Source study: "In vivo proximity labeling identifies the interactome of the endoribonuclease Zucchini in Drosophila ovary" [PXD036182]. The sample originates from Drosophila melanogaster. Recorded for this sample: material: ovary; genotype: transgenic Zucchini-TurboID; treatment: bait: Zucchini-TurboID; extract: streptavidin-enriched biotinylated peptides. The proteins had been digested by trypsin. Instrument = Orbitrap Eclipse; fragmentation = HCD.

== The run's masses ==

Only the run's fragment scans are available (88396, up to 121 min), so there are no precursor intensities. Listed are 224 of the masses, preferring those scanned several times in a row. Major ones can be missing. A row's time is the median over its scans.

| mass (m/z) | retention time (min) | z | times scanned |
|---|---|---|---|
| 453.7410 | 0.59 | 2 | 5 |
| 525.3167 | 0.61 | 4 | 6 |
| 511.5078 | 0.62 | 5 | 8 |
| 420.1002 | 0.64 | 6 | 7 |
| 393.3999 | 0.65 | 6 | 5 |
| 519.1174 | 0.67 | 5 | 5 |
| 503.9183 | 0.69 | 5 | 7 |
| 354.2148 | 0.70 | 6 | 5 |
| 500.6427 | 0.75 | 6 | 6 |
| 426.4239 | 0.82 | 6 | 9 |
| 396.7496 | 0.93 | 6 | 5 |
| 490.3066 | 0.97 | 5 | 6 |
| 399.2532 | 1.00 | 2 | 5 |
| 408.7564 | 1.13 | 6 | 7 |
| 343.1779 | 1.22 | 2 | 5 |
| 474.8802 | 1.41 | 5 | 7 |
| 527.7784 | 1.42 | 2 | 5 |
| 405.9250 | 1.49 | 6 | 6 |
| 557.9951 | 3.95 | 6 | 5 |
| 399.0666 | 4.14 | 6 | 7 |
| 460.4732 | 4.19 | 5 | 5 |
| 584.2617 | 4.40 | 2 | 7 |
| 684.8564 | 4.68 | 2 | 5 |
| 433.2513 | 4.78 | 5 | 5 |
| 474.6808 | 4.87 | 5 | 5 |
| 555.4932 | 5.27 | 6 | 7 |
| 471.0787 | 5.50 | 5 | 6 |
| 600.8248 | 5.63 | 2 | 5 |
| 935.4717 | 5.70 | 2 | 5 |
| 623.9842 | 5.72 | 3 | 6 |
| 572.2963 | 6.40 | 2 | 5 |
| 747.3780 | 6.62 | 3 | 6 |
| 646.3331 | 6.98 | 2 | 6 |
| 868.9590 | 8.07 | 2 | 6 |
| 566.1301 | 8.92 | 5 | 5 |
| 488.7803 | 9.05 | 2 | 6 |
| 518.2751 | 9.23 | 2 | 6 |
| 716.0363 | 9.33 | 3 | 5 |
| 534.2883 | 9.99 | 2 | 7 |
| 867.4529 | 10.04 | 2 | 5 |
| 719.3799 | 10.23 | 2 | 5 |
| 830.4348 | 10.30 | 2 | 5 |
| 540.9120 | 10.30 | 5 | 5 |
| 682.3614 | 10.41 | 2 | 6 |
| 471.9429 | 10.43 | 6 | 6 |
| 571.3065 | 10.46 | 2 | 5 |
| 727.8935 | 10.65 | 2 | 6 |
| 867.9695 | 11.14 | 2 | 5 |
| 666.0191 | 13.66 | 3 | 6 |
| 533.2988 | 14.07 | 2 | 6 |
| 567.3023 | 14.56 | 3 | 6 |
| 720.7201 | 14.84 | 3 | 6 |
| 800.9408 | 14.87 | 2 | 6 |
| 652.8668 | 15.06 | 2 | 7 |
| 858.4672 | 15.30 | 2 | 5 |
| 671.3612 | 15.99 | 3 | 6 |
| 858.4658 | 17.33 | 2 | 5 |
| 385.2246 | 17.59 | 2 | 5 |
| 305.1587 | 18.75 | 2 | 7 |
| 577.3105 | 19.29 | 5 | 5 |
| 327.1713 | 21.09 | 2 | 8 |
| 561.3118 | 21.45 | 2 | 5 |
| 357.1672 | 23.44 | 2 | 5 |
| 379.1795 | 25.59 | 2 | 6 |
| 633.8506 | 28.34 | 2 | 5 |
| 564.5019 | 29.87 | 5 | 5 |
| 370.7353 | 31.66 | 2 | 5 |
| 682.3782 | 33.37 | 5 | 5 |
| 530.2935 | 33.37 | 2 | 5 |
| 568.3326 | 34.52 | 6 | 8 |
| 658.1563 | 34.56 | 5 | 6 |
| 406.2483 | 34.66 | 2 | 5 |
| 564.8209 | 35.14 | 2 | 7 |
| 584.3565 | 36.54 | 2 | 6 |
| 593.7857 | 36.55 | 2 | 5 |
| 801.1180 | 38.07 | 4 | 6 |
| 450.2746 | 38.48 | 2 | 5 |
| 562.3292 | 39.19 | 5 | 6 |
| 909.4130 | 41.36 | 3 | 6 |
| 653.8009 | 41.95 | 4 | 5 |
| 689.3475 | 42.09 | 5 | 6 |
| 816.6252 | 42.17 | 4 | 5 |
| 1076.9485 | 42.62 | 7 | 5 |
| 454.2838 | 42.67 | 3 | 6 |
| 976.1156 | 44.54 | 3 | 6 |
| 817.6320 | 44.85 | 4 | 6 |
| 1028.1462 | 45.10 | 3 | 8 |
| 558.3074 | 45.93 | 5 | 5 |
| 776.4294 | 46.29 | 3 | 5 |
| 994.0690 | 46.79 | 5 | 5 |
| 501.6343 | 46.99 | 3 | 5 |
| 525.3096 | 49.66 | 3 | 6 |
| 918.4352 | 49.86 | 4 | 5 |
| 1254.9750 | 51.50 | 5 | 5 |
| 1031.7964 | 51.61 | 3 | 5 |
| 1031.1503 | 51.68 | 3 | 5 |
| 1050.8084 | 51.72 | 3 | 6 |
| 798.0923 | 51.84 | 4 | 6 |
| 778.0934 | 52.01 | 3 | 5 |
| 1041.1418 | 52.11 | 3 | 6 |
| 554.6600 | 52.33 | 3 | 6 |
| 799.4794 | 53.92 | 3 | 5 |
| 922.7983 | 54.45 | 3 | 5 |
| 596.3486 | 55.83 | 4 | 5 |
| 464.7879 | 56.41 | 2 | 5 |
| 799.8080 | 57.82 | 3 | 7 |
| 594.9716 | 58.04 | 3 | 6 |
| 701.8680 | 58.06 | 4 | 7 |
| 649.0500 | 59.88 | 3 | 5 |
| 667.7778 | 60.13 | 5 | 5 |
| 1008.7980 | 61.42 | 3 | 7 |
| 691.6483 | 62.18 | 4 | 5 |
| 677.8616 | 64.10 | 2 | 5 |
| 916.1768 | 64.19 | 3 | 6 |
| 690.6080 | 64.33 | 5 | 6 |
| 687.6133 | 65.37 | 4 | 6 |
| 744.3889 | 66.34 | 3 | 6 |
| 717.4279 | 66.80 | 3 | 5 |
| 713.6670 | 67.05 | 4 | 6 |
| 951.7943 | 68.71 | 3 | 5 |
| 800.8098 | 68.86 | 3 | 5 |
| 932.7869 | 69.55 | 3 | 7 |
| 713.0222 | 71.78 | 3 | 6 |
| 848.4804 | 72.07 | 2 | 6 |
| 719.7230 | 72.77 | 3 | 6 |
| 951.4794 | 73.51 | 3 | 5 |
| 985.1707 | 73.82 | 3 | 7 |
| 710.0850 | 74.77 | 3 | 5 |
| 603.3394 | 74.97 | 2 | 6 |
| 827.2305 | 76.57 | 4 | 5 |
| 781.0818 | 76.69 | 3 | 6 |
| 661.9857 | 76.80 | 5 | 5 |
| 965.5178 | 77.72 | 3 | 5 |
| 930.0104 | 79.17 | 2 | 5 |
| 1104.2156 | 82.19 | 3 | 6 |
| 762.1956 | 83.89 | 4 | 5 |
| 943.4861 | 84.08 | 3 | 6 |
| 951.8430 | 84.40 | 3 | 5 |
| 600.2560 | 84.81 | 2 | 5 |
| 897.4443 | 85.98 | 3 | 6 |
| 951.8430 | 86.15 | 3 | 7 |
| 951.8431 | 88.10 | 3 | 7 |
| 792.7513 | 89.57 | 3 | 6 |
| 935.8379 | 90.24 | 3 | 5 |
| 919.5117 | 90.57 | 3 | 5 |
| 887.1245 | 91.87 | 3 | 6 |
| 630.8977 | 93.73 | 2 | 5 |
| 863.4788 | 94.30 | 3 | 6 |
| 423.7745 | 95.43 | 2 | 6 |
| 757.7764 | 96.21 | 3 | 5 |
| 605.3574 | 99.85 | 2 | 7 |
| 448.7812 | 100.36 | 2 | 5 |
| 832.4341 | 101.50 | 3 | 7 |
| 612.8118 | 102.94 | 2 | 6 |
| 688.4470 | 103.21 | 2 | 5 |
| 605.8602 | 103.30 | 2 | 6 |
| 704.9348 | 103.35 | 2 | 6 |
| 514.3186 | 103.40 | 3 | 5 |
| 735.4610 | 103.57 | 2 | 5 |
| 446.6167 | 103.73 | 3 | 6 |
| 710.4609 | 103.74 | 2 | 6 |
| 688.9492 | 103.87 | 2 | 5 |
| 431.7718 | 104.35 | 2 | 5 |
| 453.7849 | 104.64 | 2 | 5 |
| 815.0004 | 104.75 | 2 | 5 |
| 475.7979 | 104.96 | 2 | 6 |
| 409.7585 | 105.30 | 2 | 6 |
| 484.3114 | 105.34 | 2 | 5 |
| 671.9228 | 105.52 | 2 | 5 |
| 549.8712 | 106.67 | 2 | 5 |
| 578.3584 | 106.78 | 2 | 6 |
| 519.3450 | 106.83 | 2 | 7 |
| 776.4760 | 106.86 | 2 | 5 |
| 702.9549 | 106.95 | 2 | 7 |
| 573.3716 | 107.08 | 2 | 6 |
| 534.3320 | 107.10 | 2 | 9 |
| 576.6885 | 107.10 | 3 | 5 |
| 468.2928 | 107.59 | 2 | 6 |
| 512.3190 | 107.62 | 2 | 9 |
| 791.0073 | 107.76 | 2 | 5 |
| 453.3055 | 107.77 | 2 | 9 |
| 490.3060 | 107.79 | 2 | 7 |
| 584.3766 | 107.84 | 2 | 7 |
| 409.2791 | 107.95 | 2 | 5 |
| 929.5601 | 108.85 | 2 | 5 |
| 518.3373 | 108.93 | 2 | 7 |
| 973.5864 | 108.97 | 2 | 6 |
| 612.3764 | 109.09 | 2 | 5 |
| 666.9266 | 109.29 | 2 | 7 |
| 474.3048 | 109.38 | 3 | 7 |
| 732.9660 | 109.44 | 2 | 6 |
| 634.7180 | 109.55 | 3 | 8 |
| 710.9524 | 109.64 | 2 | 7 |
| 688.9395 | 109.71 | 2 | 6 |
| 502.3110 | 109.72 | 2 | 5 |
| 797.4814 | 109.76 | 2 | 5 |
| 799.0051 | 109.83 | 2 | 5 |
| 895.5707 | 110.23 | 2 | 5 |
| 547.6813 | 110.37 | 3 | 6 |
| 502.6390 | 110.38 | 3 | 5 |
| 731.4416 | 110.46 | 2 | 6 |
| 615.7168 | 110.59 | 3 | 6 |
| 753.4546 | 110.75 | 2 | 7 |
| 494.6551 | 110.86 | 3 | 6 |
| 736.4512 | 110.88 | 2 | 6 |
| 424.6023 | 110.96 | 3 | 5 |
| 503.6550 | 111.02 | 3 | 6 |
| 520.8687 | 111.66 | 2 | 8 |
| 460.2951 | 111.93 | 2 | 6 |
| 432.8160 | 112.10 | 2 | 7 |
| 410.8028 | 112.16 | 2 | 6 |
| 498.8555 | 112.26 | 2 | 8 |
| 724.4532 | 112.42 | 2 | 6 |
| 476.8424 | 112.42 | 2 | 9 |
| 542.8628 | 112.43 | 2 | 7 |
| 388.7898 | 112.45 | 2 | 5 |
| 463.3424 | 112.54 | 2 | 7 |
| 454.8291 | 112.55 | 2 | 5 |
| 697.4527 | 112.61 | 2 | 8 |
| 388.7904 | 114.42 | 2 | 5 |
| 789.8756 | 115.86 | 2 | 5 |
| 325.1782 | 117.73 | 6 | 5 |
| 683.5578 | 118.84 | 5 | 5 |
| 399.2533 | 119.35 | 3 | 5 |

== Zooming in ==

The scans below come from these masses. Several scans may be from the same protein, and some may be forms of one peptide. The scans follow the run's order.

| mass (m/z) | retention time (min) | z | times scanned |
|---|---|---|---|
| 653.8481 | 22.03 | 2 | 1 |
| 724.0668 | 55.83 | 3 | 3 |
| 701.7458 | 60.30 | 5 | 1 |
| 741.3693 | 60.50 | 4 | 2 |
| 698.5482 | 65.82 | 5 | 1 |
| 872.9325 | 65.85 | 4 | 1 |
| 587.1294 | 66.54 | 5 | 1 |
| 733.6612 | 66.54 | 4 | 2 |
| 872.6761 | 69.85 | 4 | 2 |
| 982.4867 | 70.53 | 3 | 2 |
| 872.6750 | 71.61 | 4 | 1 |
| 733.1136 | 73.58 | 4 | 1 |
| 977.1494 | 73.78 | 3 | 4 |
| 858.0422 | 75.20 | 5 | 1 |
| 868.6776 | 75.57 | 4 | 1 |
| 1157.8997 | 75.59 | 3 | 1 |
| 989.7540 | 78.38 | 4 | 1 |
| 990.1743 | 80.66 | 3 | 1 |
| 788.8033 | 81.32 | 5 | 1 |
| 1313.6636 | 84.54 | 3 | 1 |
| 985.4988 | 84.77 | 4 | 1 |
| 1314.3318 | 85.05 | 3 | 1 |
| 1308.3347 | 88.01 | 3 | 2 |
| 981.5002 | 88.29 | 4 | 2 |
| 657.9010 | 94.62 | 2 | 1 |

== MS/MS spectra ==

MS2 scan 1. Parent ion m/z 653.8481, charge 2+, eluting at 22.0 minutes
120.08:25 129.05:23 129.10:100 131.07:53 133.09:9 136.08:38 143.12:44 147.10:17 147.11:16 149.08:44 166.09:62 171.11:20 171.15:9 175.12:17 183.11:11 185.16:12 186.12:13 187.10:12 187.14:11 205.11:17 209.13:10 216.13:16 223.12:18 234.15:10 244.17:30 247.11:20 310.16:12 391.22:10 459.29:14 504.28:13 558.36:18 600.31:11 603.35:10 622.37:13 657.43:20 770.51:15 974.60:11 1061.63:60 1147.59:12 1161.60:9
Possible peptides: unknown

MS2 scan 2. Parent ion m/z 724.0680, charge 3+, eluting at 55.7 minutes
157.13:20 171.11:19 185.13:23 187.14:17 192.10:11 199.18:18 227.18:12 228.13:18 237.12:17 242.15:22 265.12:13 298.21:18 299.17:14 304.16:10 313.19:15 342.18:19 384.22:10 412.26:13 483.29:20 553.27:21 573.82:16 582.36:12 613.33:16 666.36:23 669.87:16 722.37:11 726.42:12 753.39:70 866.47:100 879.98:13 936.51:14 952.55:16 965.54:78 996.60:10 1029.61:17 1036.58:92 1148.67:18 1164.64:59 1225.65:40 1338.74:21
Possible peptides:
1. YTINNLLLGSEGGIHLNITK | 0.90
Source protein: Probable cytochrome P450 6a19 (Cyp6a19, P82711)
Peak annotations:
237.12: a2
265.12: b2
613.33: y12++
669.87: y13++
726.42: y14++
952.55: y9
1225.65: y12
1338.74: y13

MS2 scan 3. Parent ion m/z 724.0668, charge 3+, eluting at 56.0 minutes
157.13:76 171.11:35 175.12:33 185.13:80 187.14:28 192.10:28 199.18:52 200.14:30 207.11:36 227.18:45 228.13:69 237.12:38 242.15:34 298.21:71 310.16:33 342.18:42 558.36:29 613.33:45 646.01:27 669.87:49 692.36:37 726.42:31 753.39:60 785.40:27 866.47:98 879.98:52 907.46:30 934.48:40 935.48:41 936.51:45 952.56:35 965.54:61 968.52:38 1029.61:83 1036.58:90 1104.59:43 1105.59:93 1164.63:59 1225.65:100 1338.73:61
The same precursor as scan 2 and at about the same time. Shared peaks include that scan's y9, y12, y12++, y13, y13++ and y14++.
Possible peptides:
1. YTINNLLLGSEGGIHLNITK | 0.60
2. something unlisted | 0.40
Source protein: Probable cytochrome P450 6a19 (Cyp6a19, P82711), if the peptide is right
Peak annotations:
237.12: a2
613.33: y12++
669.87: y13++
726.42: y14++
952.56: y9
1225.65: y12
1338.73: y13

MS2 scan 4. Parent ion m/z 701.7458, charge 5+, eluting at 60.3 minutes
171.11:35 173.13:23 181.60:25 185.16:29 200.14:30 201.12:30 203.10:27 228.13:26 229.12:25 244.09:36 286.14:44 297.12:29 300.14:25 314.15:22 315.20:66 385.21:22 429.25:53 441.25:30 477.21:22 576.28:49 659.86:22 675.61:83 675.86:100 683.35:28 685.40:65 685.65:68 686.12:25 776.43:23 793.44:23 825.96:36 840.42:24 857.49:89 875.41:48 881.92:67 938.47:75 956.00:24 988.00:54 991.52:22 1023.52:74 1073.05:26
Possible peptides:
1. QGQYVPMAIEDQVAVIYC[+57.0215]GVRGHLDKM[+15.9949]DPAK | 0.90
Source protein: ATP synthase subunit alpha, mitochondrial (blw, P35381)
Peak annotations:
200.14: y2-H2O
201.12: y2-NH3
297.12: b3-NH3
300.14: PMA internal
314.15: b3
315.20: y3
477.21: b4
576.28: b5
683.35: y12-NH3++
875.41: b8
881.92: y15++
938.47: y16++
956.00: y17-CH4SO++
988.00: y17++
991.52: y18-CH4SO++
1023.52: y18++
1073.05: y19++

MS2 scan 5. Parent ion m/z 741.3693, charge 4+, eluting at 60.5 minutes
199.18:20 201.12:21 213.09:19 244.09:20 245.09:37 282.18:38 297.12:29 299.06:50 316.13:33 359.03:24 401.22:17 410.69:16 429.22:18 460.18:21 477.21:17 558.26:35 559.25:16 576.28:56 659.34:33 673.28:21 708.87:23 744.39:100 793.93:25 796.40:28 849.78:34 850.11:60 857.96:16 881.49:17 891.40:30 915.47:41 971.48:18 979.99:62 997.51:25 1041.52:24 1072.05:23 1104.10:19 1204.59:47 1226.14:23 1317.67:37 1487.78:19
Possible peptides:
1. QGQYVPM[+15.9949]AIEDQVAVIYC[+57.0215]GVRGHLDK | 0.99
Source protein: ATP synthase subunit alpha, mitochondrial (blw, P35381)
Peak annotations:
244.09: DQ internal
245.09: PM[+15.9949] internal
297.12: b3-NH3
316.13: PM[+15.9949]A internal
429.22: PM[+15.9949]AI internal
460.18: b4-NH3
477.21: b4
558.26: b5-H2O
559.25: b5-NH3
576.28: b5
659.34: y11++
673.28: PM[+15.9949]AIED internal
708.87: y12++
744.39: y13++
793.93: y14++
796.40: y21+++
857.96: y15++
881.49: y8
891.40: b8
915.47: y16++
971.48: y17-NH3++
979.99: y17++
1041.52: y9
1072.05: y19++
1204.59: y10
1317.67: y11
1487.78: y13

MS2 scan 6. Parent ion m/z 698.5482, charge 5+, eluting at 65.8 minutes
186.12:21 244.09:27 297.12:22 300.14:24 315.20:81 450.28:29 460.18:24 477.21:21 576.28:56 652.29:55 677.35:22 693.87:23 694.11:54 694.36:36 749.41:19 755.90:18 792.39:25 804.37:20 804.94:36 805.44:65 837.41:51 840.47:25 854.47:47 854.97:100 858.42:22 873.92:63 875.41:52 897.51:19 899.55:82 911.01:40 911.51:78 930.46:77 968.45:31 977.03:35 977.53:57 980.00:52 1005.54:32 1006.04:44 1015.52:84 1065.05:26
Compared with scan 4, the neutral mass is about 15.99 Da lighter. Recurring here: that scan's b4, b5, b8 and y3. Shifted by that mass, divided by the ion's charge: that scan's y15++ to 873.92, y16++ to 930.46, y17++ to 980.00, y18++ to 1015.52, y19++ to 1065.05.
Possible peptides:
1. QGQYVPMAIEDQVAVIYC[+57.0215]GVRGHLDKMDPAK | 0.90
Source protein: ATP synthase subunit alpha, mitochondrial (blw, P35381)
Peak annotations:
297.12: b3-NH3
300.14: PMA internal
315.20: y3
460.18: b4-NH3
477.21: b4
576.28: b5
677.35: y18+++
792.39: y14++
804.37: b7
873.92: y15++
875.41: b8
930.46: y16++
980.00: y17++
1015.52: y18++
1065.05: y19++

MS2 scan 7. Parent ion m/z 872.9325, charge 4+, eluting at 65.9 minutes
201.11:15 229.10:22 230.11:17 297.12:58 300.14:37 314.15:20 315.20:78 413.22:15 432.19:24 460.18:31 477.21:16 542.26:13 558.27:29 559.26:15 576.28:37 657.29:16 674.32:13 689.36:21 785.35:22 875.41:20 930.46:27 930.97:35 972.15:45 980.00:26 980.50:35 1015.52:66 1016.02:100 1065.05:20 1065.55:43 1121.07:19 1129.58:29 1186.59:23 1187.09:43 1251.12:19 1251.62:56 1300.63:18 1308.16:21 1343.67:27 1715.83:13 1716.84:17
Same neutral mass as scan 6, in a different charge state and at about the same time. The peaks in common include that scan's b4, b5, b8, y3, y16++, y17++, y18++ and y19++.
Possible peptides:
1. QGQYVPMAIEDQVAVIYC[+57.0215]GVRGHLDKMDPAK | 0.90
Source protein: ATP synthase subunit alpha, mitochondrial (blw, P35381)
Peak annotations:
201.11: PM-CO internal
229.10: PM internal
297.12: b3-NH3
300.14: PMA internal
314.15: b3
315.20: y3
413.22: PMAI internal
460.18: b4-NH3
477.21: b4
542.26: PMAIE internal
558.27: b5-H2O
559.26: b5-NH3
576.28: b5
657.29: PMAIED internal
689.36: y6
875.41: b8
930.46: y16++
930.97: y16++ iso1
980.00: y17++
980.50: y17++ iso1
1015.52: y18++
1016.02: y18++ iso1
1065.05: y19++
1065.55: y19++ iso1
1186.59: y21++
1187.09: y21++ iso1
1251.12: y22++

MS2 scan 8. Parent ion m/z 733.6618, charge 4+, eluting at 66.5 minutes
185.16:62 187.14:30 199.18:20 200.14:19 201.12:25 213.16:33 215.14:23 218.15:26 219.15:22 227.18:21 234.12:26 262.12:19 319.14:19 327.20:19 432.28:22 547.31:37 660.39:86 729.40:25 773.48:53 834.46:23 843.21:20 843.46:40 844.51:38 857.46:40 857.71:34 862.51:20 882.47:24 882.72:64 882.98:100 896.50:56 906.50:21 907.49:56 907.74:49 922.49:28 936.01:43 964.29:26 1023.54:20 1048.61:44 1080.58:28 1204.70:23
Possible peptides:
1. ITKFEKEFLQHIKTSEQALLDTIAK | 0.90
Source protein: ATP synthase subunit alpha, mitochondrial (blw, P35381)
Peak annotations:
187.14: a2
200.14: y2-H2O
201.12: y2-NH3
215.14: b2
218.15: y2
432.28: y4
547.31: y5
660.39: y6
729.40: prec-NH3++++
773.48: y7
834.46: y15++
844.51: y8
906.50: y23+++
907.49: b15-NH3++

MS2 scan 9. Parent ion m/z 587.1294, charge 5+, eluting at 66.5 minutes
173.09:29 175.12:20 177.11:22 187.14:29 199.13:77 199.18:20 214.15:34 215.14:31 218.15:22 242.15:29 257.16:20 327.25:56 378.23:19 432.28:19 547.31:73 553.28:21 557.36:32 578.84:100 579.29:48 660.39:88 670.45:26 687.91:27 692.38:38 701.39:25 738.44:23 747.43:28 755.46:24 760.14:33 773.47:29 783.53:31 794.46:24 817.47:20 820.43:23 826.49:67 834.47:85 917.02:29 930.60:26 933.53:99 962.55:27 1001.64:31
Same neutral mass as scan 8, at another charge and at about the same time. Shared peaks include scan 8's b2, y2, y4, y5, y6, y7 and y15++.
Possible peptides:
1. ITKFEKEFLQHIKTSEQALLDTIAK | 0.90
Source protein: ATP synthase subunit alpha, mitochondrial (blw, P35381)
Peak annotations:
187.14: a2
215.14: b2
218.15: y2
378.23: y7-H2O++
432.28: y4
547.31: y5
660.39: y6
692.38: b11-H2O++
747.43: b6
773.47: y7
834.47: y15++
Probably co-isolated: TAAFLLPILSK [z=2] - b2 173.09, y5 557.36, y6 670.45, y7 783.53, y8 930.60, y9 1001.64

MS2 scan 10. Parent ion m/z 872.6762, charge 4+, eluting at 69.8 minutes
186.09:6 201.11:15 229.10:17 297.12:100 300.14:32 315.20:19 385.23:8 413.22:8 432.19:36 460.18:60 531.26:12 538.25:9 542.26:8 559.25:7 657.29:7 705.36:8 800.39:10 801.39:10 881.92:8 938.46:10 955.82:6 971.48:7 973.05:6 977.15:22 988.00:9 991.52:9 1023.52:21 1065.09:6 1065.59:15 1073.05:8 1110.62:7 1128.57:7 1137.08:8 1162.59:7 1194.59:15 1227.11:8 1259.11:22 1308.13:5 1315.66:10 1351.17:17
Relative to scan 4, this peptide measures about 17.02 Da lighter. The peaks in common include scan 4's y3, y15++, y16++, y17++, y18++ and y19++. Shifted by that mass: that scan's b4 to 460.18, b5 to 559.25.
Possible peptides:
1. [-17.0265]-QGQYVPMAIEDQVAVIYC[+57.0215]GVRGHLDKM[+15.9949]DPAK | 0.99
Source protein: ATP synthase subunit alpha, mitochondrial (blw, P35381)
Peak annotations:
186.09: GQ internal
201.11: PM-CO internal
229.10: PM internal
297.12: b3
300.14: PMA internal
315.20: y3
413.22: PMAI internal
432.19: a4
460.18: b4
531.26: a5
542.26: PMAIE internal
559.25: b5
657.29: PMAIED internal
705.36: y6
800.39: y14++
881.92: y15++
938.46: y16++
977.15: y26+++
988.00: y17++
991.52: y18-CH4SO++
1023.52: y18++
1073.05: y19++
1128.57: y20-NH3++
1137.08: y20++
1162.59: y21-CH4SO++
1194.59: y21++
1227.11: y22-CH4SO++
1259.11: y22++
1315.66: y23++
1351.17: y24++

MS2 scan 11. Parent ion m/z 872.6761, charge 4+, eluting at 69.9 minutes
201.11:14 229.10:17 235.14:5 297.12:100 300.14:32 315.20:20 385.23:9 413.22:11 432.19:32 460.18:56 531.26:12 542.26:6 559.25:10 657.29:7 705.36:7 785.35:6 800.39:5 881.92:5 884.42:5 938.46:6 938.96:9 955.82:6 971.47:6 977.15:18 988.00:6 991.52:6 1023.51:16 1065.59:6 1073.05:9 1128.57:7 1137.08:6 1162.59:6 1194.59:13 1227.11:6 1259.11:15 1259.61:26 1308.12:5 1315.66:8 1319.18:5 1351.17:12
Same precursor as scan 10 and at about the same time. Recurring here: scan 10's y18++, y19++, y20++, y21++, y22++, y23++, y24++ and y26+++.
Possible peptides:
1. [-17.0265]-QGQYVPMAIEDQVAVIYC[+57.0215]GVRGHLDKM[+15.9949]DPAK | 0.99
Source protein: ATP synthase subunit alpha, mitochondrial (blw, P35381)
Peak annotations:
201.11: PM-CO internal
229.10: PM internal
297.12: b3
300.14: PMA internal
315.20: y3
413.22: PMAI internal
432.19: a4
460.18: b4
531.26: a5
542.26: PMAIE internal
559.25: b5
657.29: PMAIED internal
705.36: y6
800.39: y14++
881.92: y15++
938.46: y16++
938.96: y16++ iso1
977.15: y26+++
988.00: y17++
991.52: y18-CH4SO++
1023.51: y18++
1073.05: y19++
1128.57: y20-NH3++
1137.08: y20++
1162.59: y21-CH4SO++
1194.59: y21++
1227.11: y22-CH4SO++
1259.11: y22++
1259.61: y22++ iso1
1315.66: y23++
1319.18: y24-CH4SO++
1351.17: y24++

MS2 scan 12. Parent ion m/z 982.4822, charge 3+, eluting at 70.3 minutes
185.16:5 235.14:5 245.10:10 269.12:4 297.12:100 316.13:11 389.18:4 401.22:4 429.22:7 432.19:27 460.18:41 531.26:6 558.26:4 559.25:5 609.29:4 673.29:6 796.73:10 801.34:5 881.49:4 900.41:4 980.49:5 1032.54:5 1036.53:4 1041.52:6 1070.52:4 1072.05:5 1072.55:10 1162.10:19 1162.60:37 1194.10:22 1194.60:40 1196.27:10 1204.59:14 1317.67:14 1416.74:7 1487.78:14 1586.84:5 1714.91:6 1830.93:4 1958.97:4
Compared with scan 5, this peptide measures about 17.02 Da lighter. Recurring here: that scan's y8, y9, y10, y11, y13 and y19++. Moved by the same mass: that scan's b4 to 460.18, b5 to 559.25.
Possible peptides:
1. [-17.0265]-QGQYVPM[+15.9949]AIEDQVAVIYC[+57.0215]GVRGHLDK | 0.99
Source protein: ATP synthase subunit alpha, mitochondrial (blw, P35381)
Peak annotations:
245.10: PM[+15.9949] internal
269.12: a3
297.12: b3
316.13: PM[+15.9949]A internal
429.22: PM[+15.9949]AI internal
432.19: a4
460.18: b4
531.26: a5
558.26: PM[+15.9949]AIE internal
559.25: b5
673.29: PM[+15.9949]AIED internal
881.49: y8
1036.53: y18++
1041.52: y9
1072.05: y19++
1072.55: y19++ iso1
1162.10: y21-CH4SO++
1162.60: y21-CH4SO++ iso1
1194.10: y21++
1194.60: y21++ iso1
1204.59: y10
1317.67: y11
1416.74: y12
1487.78: y13
1586.84: y14
1714.91: y15
1958.97: y17

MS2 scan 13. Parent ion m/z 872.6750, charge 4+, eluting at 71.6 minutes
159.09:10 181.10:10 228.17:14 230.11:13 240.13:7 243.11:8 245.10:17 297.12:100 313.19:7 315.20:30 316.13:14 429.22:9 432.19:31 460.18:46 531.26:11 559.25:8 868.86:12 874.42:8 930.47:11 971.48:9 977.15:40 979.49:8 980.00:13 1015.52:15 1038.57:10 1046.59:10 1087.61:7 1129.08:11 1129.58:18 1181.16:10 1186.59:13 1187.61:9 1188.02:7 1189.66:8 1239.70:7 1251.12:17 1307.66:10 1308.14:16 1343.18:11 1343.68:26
Same precursor as scan 11, but 2 min later. A modification may sit on another residue here, which would move the fragments between the two sites. Shared peaks include that scan's b3, b4, b5, y3 and y26+++.
Possible peptides:
1. [-17.0265]-QGQYVPM[+15.9949]AIEDQVAVIYC[+57.0215]GVRGHLDKMDPAK | 0.90
Source protein: ATP synthase subunit alpha, mitochondrial (blw, P35381)
Peak annotations:
245.10: PM[+15.9949] internal
297.12: b3
315.20: y3
316.13: PM[+15.9949]A internal
429.22: PM[+15.9949]AI internal
432.19: a4
460.18: b4
531.26: a5
559.25: b5
930.47: y16++
971.48: y17-NH3++
977.15: y26+++
980.00: y17++
1015.52: y18++
1129.08: y20++
1129.58: y20++ iso1
1186.59: y21++
1251.12: y22++
1307.66: y23++
1343.18: y24++
1343.68: y24++ iso1

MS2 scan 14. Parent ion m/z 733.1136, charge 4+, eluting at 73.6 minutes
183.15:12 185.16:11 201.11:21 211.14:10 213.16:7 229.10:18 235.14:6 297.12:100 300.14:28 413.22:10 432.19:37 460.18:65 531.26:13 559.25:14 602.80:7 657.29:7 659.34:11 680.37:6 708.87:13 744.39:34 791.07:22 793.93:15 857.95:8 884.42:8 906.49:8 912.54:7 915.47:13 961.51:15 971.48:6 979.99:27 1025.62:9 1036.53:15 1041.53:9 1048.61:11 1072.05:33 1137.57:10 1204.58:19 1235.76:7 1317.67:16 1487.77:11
Relative to scan 12, the neutral mass is about 16.00 Da lighter. The peaks in common include scan 12's b4, b5, y9, y10, y11, y13, y18++ and y19++.
Possible peptides:
1. [-17.0265]-QGQYVPMAIEDQVAVIYC[+57.0215]GVRGHLDK | 0.99
Source protein: ATP synthase subunit alpha, mitochondrial (blw, P35381)
Peak annotations:
185.16: VI-CO internal
201.11: PM-CO internal
213.16: VI internal
229.10: PM internal
297.12: b3
300.14: PMA internal
413.22: PMAI internal
432.19: a4
460.18: b4
531.26: a5
559.25: b5
602.80: y10++
657.29: PMAIED internal
659.34: y11++
708.87: y12++
744.39: y13++
791.07: y21+++
793.93: y14++
857.95: y15++
915.47: y16++
979.99: y17++
1036.53: y18++
1041.53: y9
1072.05: y19++
1137.57: y20++
1204.58: y10
1317.67: y11
1487.77: y13

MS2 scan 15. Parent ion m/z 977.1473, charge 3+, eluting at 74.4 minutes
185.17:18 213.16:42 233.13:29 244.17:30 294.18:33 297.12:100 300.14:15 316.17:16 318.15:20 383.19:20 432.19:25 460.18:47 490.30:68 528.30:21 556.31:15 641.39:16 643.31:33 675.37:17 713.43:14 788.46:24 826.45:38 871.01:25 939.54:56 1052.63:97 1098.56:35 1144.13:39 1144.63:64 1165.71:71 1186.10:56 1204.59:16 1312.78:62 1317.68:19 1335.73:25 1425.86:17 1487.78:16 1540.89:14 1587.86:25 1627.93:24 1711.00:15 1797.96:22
Same neutral mass as scan 14, in a different charge state. Recurring here: scan 14's b3, b4, y10, y11 and y13.
Possible peptides:
1. [-17.0265]-QGQYVPMAIEDQVAVIYC[+57.0215]GVRGHLDK | 0.60
2. something unlisted | 0.40
Source protein: ATP synthase subunit alpha, mitochondrial (blw, P35381), if the peptide is right
Peak annotations:
297.12: b3
432.19: a4
460.18: b4
1186.10: y21++
1204.59: y10
1317.68: y11
1487.78: y13
Probably co-isolated: LVLSDLFIIINRPNTPK [z=2] - b2 213.16, y2 244.17, b5 528.30, y5 556.31, b6 641.39, b7 788.46, y7 826.45, y8 939.54, y9 1052.63, y10 1165.71, y11 1312.78, y12 1425.86, y13 1540.89, y14 1627.93

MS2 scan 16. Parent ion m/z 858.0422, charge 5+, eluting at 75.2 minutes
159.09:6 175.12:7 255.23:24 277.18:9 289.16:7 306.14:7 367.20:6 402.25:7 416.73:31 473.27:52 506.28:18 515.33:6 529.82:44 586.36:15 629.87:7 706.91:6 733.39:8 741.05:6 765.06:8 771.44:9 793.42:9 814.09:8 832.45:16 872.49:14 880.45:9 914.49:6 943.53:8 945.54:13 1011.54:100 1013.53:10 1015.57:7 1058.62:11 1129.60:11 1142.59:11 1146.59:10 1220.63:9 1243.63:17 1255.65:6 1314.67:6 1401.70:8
Possible peptides:
1. AMKQVAGSM[+15.9949]KLELAQYREVAAFAQFGSDLDAATQQLLNR | 0.50
2. AM[+15.9949]KQVAGSMKLELAQYREVAAFAQFGSDLDAATQQLLNR | 0.40
The peaks do not settle the modification site.
Source protein: ATP synthase subunit alpha, mitochondrial (blw, P35381)
Peak annotations, taking the likeliest candidate:
175.12: y1
289.16: y2
402.25: y3
515.33: y4
741.05: b20+++
771.44: y6
872.49: y7
943.53: y8
1129.60: y10
1146.59: b21++
1243.63: y34+++
1255.65: b23++

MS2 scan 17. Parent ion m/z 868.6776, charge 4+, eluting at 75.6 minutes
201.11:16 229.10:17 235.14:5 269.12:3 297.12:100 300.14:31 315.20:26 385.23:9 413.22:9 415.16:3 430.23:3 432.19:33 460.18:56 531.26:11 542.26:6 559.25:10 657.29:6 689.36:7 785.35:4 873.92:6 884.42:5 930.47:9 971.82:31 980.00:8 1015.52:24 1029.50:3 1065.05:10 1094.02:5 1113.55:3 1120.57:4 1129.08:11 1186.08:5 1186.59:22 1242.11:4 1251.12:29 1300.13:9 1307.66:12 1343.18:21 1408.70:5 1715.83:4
Against scan 13, this peptide measures about 15.99 Da lighter. Shared peaks include that scan's y16++, y17++, y18++, y20++, y21++, y22++, y23++ and y24++. Moved by the same mass, divided by the ion's charge: that scan's y26+++ to 971.82.
Possible peptides:
1. [-17.0265]-QGQYVPMAIEDQVAVIYC[+57.0215]GVRGHLDKMDPAK | 0.99
Source protein: ATP synthase subunit alpha, mitochondrial (blw, P35381)
Peak annotations:
201.11: PM-CO internal
229.10: PM internal
269.12: a3
297.12: b3
300.14: PMA internal
315.20: y3
413.22: PMAI internal
415.16: MDPA internal
430.23: y4
432.19: a4
460.18: b4
531.26: a5
542.26: PMAIE internal
559.25: b5
657.29: PMAIED internal
689.36: y6
873.92: y15++
930.47: y16++
971.82: y26+++
980.00: y17++
1015.52: y18++
1065.05: y19++
1120.57: y20-NH3++
1129.08: y20++
1186.59: y21++
1242.11: y22-H2O++
1251.12: y22++
1307.66: y23++
1343.18: y24++
1408.70: y25++

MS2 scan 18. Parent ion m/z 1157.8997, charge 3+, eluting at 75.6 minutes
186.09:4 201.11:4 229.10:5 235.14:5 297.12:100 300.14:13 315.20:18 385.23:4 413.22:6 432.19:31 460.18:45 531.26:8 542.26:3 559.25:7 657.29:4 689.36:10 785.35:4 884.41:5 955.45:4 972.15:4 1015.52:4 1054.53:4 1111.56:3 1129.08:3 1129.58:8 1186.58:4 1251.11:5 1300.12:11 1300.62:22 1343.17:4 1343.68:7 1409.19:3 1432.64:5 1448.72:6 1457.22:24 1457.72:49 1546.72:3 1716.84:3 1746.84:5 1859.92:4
The same neutral mass as scan 17, in a different charge state and at about the same time. Shared peaks include scan 17's b5, y3, y6, y18++, y20++, y21++, y22++ and y24++.
Possible peptides:
1. [-17.0265]-QGQYVPMAIEDQVAVIYC[+57.0215]GVRGHLDKMDPAK | 0.90
Source protein: ATP synthase subunit alpha, mitochondrial (blw, P35381)
Peak annotations:
186.09: GQ internal
201.11: PM-CO internal
229.10: PM internal
297.12: b3
300.14: PMA internal
315.20: y3
413.22: PMAI internal
432.19: a4
460.18: b4
531.26: a5
542.26: PMAIE internal
559.25: b5
657.29: PMAIED internal
689.36: y6
1015.52: y18++
1054.53: y9
1111.56: y10
1129.08: y20++
1186.58: y21++
1251.11: y22++
1343.17: y24++
1343.68: y24++ iso1
1448.72: y26-NH3++
1457.22: y26++
1457.72: y26++ iso1
1746.84: y15
1859.92: y16

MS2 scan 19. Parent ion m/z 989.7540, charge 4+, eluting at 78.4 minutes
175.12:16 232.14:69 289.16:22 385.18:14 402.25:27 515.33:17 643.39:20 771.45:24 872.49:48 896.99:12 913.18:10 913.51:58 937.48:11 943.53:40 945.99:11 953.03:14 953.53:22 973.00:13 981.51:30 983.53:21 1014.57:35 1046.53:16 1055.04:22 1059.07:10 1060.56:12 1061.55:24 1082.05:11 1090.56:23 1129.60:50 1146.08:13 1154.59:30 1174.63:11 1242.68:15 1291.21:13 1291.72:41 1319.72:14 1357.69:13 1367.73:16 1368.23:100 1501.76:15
Possible peptides:
1. QVAGSM[+15.9949]KLELAQYREVAAFAQFGSDLDAATQQLLNR | 0.99
Source protein: ATP synthase subunit alpha, mitochondrial (blw, P35381)
Peak annotations:
175.12: y1
289.16: y2
402.25: y3
515.33: y4
643.39: y5
771.45: y6
872.49: y7
937.48: b17-NH3++
943.53: y8
945.99: b17++
973.00: b18-NH3++
981.51: b18++
1014.57: y9
1046.53: b19-NH3++
1055.04: b19++
1082.05: b20-NH3++
1090.56: b20++
1129.60: y10
1146.08: b21-NH3++
1154.59: b21++
1242.68: y11
1501.76: y14

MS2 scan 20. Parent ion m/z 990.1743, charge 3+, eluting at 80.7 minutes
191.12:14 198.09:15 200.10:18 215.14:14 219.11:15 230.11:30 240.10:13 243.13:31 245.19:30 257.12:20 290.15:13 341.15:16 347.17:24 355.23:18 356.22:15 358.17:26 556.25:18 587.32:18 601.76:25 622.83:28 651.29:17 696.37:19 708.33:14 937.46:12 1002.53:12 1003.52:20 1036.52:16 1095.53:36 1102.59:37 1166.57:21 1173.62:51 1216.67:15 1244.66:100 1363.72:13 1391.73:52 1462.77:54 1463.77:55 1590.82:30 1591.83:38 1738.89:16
Possible peptides:
1. LELAQYREVAAFAQFGSDLDAATQQLL | 0.90
Source protein: ATP synthase subunit alpha, mitochondrial (blw, P35381)
Peak annotations:
191.12: AF-CO internal
200.10: AQ internal
215.14: a2
219.11: AF internal
230.11: TQ internal
243.13: b2
245.19: y2
257.12: QQ internal
290.15: AAF internal
347.17: FAQ internal
355.23: y3-H2O
356.22: b3
358.17: TQQ internal
587.32: b10++
622.83: b11++
696.37: b12++
1003.52: b8
1102.59: b9
1173.62: b10
1216.67: a11
1244.66: b11
1391.73: b12
1462.77: b13
1463.77: b13 iso1
1590.82: b14
1591.83: b14 iso1

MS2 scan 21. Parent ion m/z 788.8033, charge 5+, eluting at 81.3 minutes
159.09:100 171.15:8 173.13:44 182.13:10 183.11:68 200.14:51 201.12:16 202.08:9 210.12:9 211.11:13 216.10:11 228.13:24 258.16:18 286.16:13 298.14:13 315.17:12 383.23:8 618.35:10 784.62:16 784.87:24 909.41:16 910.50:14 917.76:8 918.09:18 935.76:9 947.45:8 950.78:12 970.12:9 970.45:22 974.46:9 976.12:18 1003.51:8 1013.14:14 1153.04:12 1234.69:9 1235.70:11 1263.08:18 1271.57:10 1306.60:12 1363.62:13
Possible peptides:
1. QVAGSMKLELAQYREVAAFAQFGSDLDAATQQLLNR | 0.60
2. something unlisted | 0.40
Source protein: ATP synthase subunit alpha, mitochondrial (blw, P35381), if the peptide is right
Peak annotations:
200.14: a2
210.12: b2-H2O
211.11: b2-NH3
228.13: b2

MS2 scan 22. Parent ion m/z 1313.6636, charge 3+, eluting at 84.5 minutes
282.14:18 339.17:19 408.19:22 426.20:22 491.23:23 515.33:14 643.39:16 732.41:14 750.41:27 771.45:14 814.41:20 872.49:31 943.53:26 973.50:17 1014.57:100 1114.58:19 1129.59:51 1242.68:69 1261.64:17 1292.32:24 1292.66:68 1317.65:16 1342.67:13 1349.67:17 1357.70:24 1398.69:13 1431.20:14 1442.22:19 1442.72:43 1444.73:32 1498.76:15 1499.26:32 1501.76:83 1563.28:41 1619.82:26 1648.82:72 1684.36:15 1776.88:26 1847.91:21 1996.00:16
Compared with scan 19, this peptide measures about 17.02 Da lighter. The peaks in common include scan 19's y5, y6, y7, y8, y9, y10, y11 and y14.
Possible peptides:
1. [-17.0265]-QVAGSM[+15.9949]KLELAQYREVAAFAQFGSDLDAATQQLLNR | 0.99
Source protein: ATP synthase subunit alpha, mitochondrial (blw, P35381)
Peak annotations:
282.14: b3
339.17: b4
408.19: b5-H2O
426.20: b5
515.33: y4
643.39: y5
750.41: b8-CH4SO
771.45: y6
814.41: b8
872.49: y7
943.53: y8
1014.57: y9
1129.59: y10
1242.68: y11
1292.32: prec-CH4SO+++
1292.66: prec-CH4SO+++ iso1
1342.67: y24++
1357.70: y12
1442.22: y26++
1442.72: y26++ iso1
1444.73: y13
1498.76: y27++
1499.26: y27++ iso1
1501.76: y14
1563.28: y28++
1619.82: y29++
1648.82: y15
1776.88: y16
1847.91: y17

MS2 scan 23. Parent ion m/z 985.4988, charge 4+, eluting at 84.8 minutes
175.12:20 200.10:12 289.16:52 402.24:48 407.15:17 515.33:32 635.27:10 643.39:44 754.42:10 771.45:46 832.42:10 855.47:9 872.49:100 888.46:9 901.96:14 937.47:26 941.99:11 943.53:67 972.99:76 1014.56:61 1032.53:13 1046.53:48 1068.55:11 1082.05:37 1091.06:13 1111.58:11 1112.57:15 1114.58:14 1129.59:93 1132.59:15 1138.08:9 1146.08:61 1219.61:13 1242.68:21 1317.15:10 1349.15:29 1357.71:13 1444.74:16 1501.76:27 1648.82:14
Same neutral mass as scan 22, at another charge and at about the same time. The peaks in common include that scan's y8, y9, y10, y11, y12, y13, y14 and y15.
Possible peptides:
1. [-17.0265]-QVAGSM[+15.9949]KLELAQYREVAAFAQFGSDLDAATQQLLNR | 0.99
Source protein: ATP synthase subunit alpha, mitochondrial (blw, P35381)
Peak annotations:
175.12: y1
200.10: AQ internal
289.16: y2
402.24: y3
407.15: FGSD internal
515.33: y4
643.39: y5
754.42: y6-NH3
771.45: y6
832.42: b23+++
855.47: y7-NH3
872.49: y7
901.96: b16++
937.47: b17++
943.53: y8
972.99: b18++
1014.56: y9
1046.53: b19++
1082.05: b20++
1111.58: y10-H2O
1112.57: y10-NH3
1129.59: y10
1146.08: b21++
1219.61: b22++
1242.68: y11
1349.15: b25++
1357.71: y12
1444.74: y13
1501.76: y14
1648.82: y15

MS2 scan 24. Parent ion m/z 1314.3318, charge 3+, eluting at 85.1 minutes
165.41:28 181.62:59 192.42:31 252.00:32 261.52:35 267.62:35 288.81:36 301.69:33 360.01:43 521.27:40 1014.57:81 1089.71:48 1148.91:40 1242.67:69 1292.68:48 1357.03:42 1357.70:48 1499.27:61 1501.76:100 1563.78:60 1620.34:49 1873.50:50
Possible peptides:
1. QVAGSMKLELAQ[+0.9840]YREVAAFAQFGSDLDAATQQLLNR | 0.30
2. QVAGSMKLELAQYREVAAFAQ[+0.9840]FGSDLDAATQQLLNR | 0.20
3. something unlisted | 0.50
The peaks do not settle the modification site.
Source protein: ATP synthase subunit alpha, mitochondrial (blw, P35381), if the peptide is right
Peak annotations, taking the likeliest candidate:
1014.57: y9
1242.67: y11
1357.70: y12
1499.27: y27++
1501.76: y14
1563.78: y28++
1620.34: y29++

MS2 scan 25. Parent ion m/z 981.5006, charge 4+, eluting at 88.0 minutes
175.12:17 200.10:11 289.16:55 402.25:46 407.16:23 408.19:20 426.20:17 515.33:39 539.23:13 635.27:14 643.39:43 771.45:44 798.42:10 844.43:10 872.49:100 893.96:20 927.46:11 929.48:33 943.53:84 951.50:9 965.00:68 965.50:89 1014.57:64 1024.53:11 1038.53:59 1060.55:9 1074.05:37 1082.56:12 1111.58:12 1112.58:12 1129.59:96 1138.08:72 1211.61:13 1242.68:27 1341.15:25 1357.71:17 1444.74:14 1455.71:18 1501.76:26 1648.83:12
Relative to scan 23, the neutral mass is about 15.99 Da lighter. The peaks in common include scan 23's y8, y9, y10, y11, y12, y13, y14 and y15. Shifted by that mass, divided by the ion's charge: scan 23's b16++ to 893.96, b17++ to 929.48, b18++ to 965.00, b19++ to 1038.53, b20++ to 1074.05.
Possible peptides:
1. [-17.0265]-QVAGSMKLELAQYREVAAFAQFGSDLDAATQQLLNR | 0.99
Source protein: ATP synthase subunit alpha, mitochondrial (blw, P35381)
Peak annotations:
175.12: y1
200.10: AQ internal
289.16: y2
402.25: y3
407.16: FGSD internal
408.19: b5-H2O
426.20: b5
515.33: y4
539.23: b6-H2O
643.39: y5
771.45: y6
798.42: b8
844.43: b15++
872.49: y7
893.96: b16++
927.46: b9
929.48: b17++
943.53: y8
965.00: b18++
965.50: b18++ iso1
1014.57: y9
1038.53: b19++
1074.05: b20++
1111.58: b11
1112.58: y10-NH3
1129.59: y10
1138.08: b21++
1211.61: b22++
1242.68: y11
1341.15: b25++
1357.71: y12
1444.74: y13
1501.76: y14
1648.83: y15

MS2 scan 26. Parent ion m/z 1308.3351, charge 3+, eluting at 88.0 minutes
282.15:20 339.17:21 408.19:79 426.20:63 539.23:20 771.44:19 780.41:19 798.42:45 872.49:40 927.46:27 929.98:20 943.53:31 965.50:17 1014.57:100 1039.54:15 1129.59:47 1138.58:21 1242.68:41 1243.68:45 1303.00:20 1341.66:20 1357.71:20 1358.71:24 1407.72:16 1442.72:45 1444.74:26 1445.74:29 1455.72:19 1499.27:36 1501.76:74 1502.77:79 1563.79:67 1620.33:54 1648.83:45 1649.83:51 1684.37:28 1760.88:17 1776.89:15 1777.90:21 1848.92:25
The same neutral mass as scan 25, at another charge and at about the same time. Shared peaks include that scan's y8, y9, y10, y11, y12, y13, y14 and y15.
Possible peptides:
1. [-17.0265]-QVAGSMKLELAQYREVAAFAQFGSDLDAATQQLLNR | 0.90
Source protein: ATP synthase subunit alpha, mitochondrial (blw, P35381)
Peak annotations:
282.15: b3
339.17: b4
408.19: b5-H2O
426.20: b5
539.23: b6-H2O
771.44: y6
780.41: b8-H2O
798.42: b8
872.49: y7
927.46: b9
943.53: y8
1014.57: y9
1129.59: y10
1242.68: y11
1243.68: y11 iso1
1357.71: y12
1358.71: y12 iso1
1444.74: y13
1445.74: y13 iso1
1501.76: y14
1502.77: y14 iso1
1648.83: y15
1649.83: y15 iso1
1776.89: y16
1777.90: y16 iso1

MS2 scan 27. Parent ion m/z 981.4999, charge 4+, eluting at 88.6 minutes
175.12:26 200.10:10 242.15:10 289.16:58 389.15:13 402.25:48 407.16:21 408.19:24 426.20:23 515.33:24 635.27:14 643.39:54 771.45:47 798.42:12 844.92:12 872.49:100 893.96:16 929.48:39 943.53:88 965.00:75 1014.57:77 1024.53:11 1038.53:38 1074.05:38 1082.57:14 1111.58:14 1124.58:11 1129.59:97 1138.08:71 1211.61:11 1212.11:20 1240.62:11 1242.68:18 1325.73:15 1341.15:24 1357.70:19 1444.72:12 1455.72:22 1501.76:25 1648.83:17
Same precursor as scan 25. Recurring here: scan 25's y7, y8, y9, y10, y11, y12, y14 and y15.
Possible peptides:
1. [-17.0265]-QVAGSMKLELAQYREVAAFAQFGSDLDAATQQLLNR | 0.99
Source protein: ATP synthase subunit alpha, mitochondrial (blw, P35381)
Peak annotations:
175.12: y1
200.10: AQ internal
242.15: QL internal
289.16: y2
402.25: y3
407.16: FGSD internal
408.19: b5-H2O
426.20: b5
515.33: y4
643.39: y5
771.45: y6
798.42: b8
872.49: y7
893.96: b16++
929.48: b17++
943.53: y8
965.00: b18++
1014.57: y9
1038.53: b19++
1074.05: b20++
1111.58: b11
1129.59: y10
1138.08: b21++
1211.61: b22++
1212.11: b22++ iso1
1242.68: y11
1341.15: b25++
1357.70: y12
1501.76: y14
1648.83: y15

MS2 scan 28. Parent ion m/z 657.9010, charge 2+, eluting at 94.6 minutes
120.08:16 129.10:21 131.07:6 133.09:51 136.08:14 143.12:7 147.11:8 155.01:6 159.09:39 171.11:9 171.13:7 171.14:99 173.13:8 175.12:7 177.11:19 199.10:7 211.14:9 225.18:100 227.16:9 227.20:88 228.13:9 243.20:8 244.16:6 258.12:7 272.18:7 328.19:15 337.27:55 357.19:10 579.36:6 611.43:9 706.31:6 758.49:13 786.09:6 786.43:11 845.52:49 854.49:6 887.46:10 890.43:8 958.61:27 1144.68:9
Possible peptides:
1. VAWLSFLRPLL | 0.90
Source protein: Membrane-bound transcription factor site-2 protease (S2P, Q7JZ56)
Peak annotations:
120.08: immonium F
143.12: a2
159.09: immonium W
171.11: b2
357.19: b3
611.43: y5
758.49: y6
845.52: y7
958.61: y8
1144.68: y9

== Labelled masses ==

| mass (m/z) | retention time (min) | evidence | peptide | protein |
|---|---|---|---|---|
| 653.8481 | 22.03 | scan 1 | unknown | - |
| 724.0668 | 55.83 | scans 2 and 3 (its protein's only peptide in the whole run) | YTINNLLLGSEGGIHLNITK | Cyp6a19 (rests on one peptide) |
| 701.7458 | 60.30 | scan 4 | QGQYVPMAIEDQVAVIYC[+57.0215]GVRGHLDKM[+15.9949]DPAK | blw |
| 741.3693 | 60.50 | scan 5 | QGQYVPM[+15.9949]AIEDQVAVIYC[+57.0215]GVRGHLDK | blw |
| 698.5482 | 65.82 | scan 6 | QGQYVPMAIEDQVAVIYC[+57.0215]GVRGHLDKMDPAK | blw |
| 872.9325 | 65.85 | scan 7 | QGQYVPMAIEDQVAVIYC[+57.0215]GVRGHLDKMDPAK | blw |
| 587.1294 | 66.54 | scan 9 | ITKFEKEFLQHIKTSEQALLDTIAK | blw |
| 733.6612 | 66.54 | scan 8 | ITKFEKEFLQHIKTSEQALLDTIAK | blw |
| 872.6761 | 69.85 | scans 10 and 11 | [-17.0265]-QGQYVPMAIEDQVAVIYC[+57.0215]GVRGHLDKM[+15.9949]DPAK | blw |
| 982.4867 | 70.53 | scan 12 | [-17.0265]-QGQYVPM[+15.9949]AIEDQVAVIYC[+57.0215]GVRGHLDK | blw |
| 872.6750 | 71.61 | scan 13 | [-17.0265]-QGQYVPM[+15.9949]AIEDQVAVIYC[+57.0215]GVRGHLDKMDPAK | blw |
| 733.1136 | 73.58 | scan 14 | [-17.0265]-QGQYVPMAIEDQVAVIYC[+57.0215]GVRGHLDK | blw |
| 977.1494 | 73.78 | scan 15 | [-17.0265]-QGQYVPMAIEDQVAVIYC[+57.0215]GVRGHLDK (uncertain) | blw, if the peptide is right |
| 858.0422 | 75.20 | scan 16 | AMKQVAGSM[+15.9949]KLELAQYREVAAFAQFGSDLDAATQQLLNR (site uncertain) | blw |
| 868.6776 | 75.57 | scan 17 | [-17.0265]-QGQYVPMAIEDQVAVIYC[+57.0215]GVRGHLDKMDPAK | blw |
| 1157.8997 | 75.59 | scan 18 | [-17.0265]-QGQYVPMAIEDQVAVIYC[+57.0215]GVRGHLDKMDPAK | blw |
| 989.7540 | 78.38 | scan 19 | QVAGSM[+15.9949]KLELAQYREVAAFAQFGSDLDAATQQLLNR | blw |
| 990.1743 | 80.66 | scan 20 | LELAQYREVAAFAQFGSDLDAATQQLL | blw |
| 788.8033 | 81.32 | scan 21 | QVAGSMKLELAQYREVAAFAQFGSDLDAATQQLLNR (uncertain) | blw, if the peptide is right |
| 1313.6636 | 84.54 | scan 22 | [-17.0265]-QVAGSM[+15.9949]KLELAQYREVAAFAQFGSDLDAATQQLLNR | blw |
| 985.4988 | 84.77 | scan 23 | [-17.0265]-QVAGSM[+15.9949]KLELAQYREVAAFAQFGSDLDAATQQLLNR | blw |
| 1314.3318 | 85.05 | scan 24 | QVAGSMKLELAQ[+0.9840]YREVAAFAQFGSDLDAATQQLLNR (only a guess) | blw, if the peptide is right |
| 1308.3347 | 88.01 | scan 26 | [-17.0265]-QVAGSMKLELAQYREVAAFAQFGSDLDAATQQLLNR | blw |
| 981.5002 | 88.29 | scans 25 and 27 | [-17.0265]-QVAGSMKLELAQYREVAAFAQFGSDLDAATQQLLNR | blw |
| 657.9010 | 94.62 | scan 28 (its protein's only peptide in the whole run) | VAWLSFLRPLL | S2P (rests on one peptide) |

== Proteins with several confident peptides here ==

- Scans 4, 5, 6, 7, 8, 9, 10, 11, 12, 13, 14, 16, 17, 18, 19, 20, 22, 23, 25, 26 and 27: 6 peptides of ATP synthase subunit alpha, mitochondrial (blw, P35381). These scans cover residues 424-462 and 472-527 of its 552 residues. Scans 15, 21 and 24 may belong here too.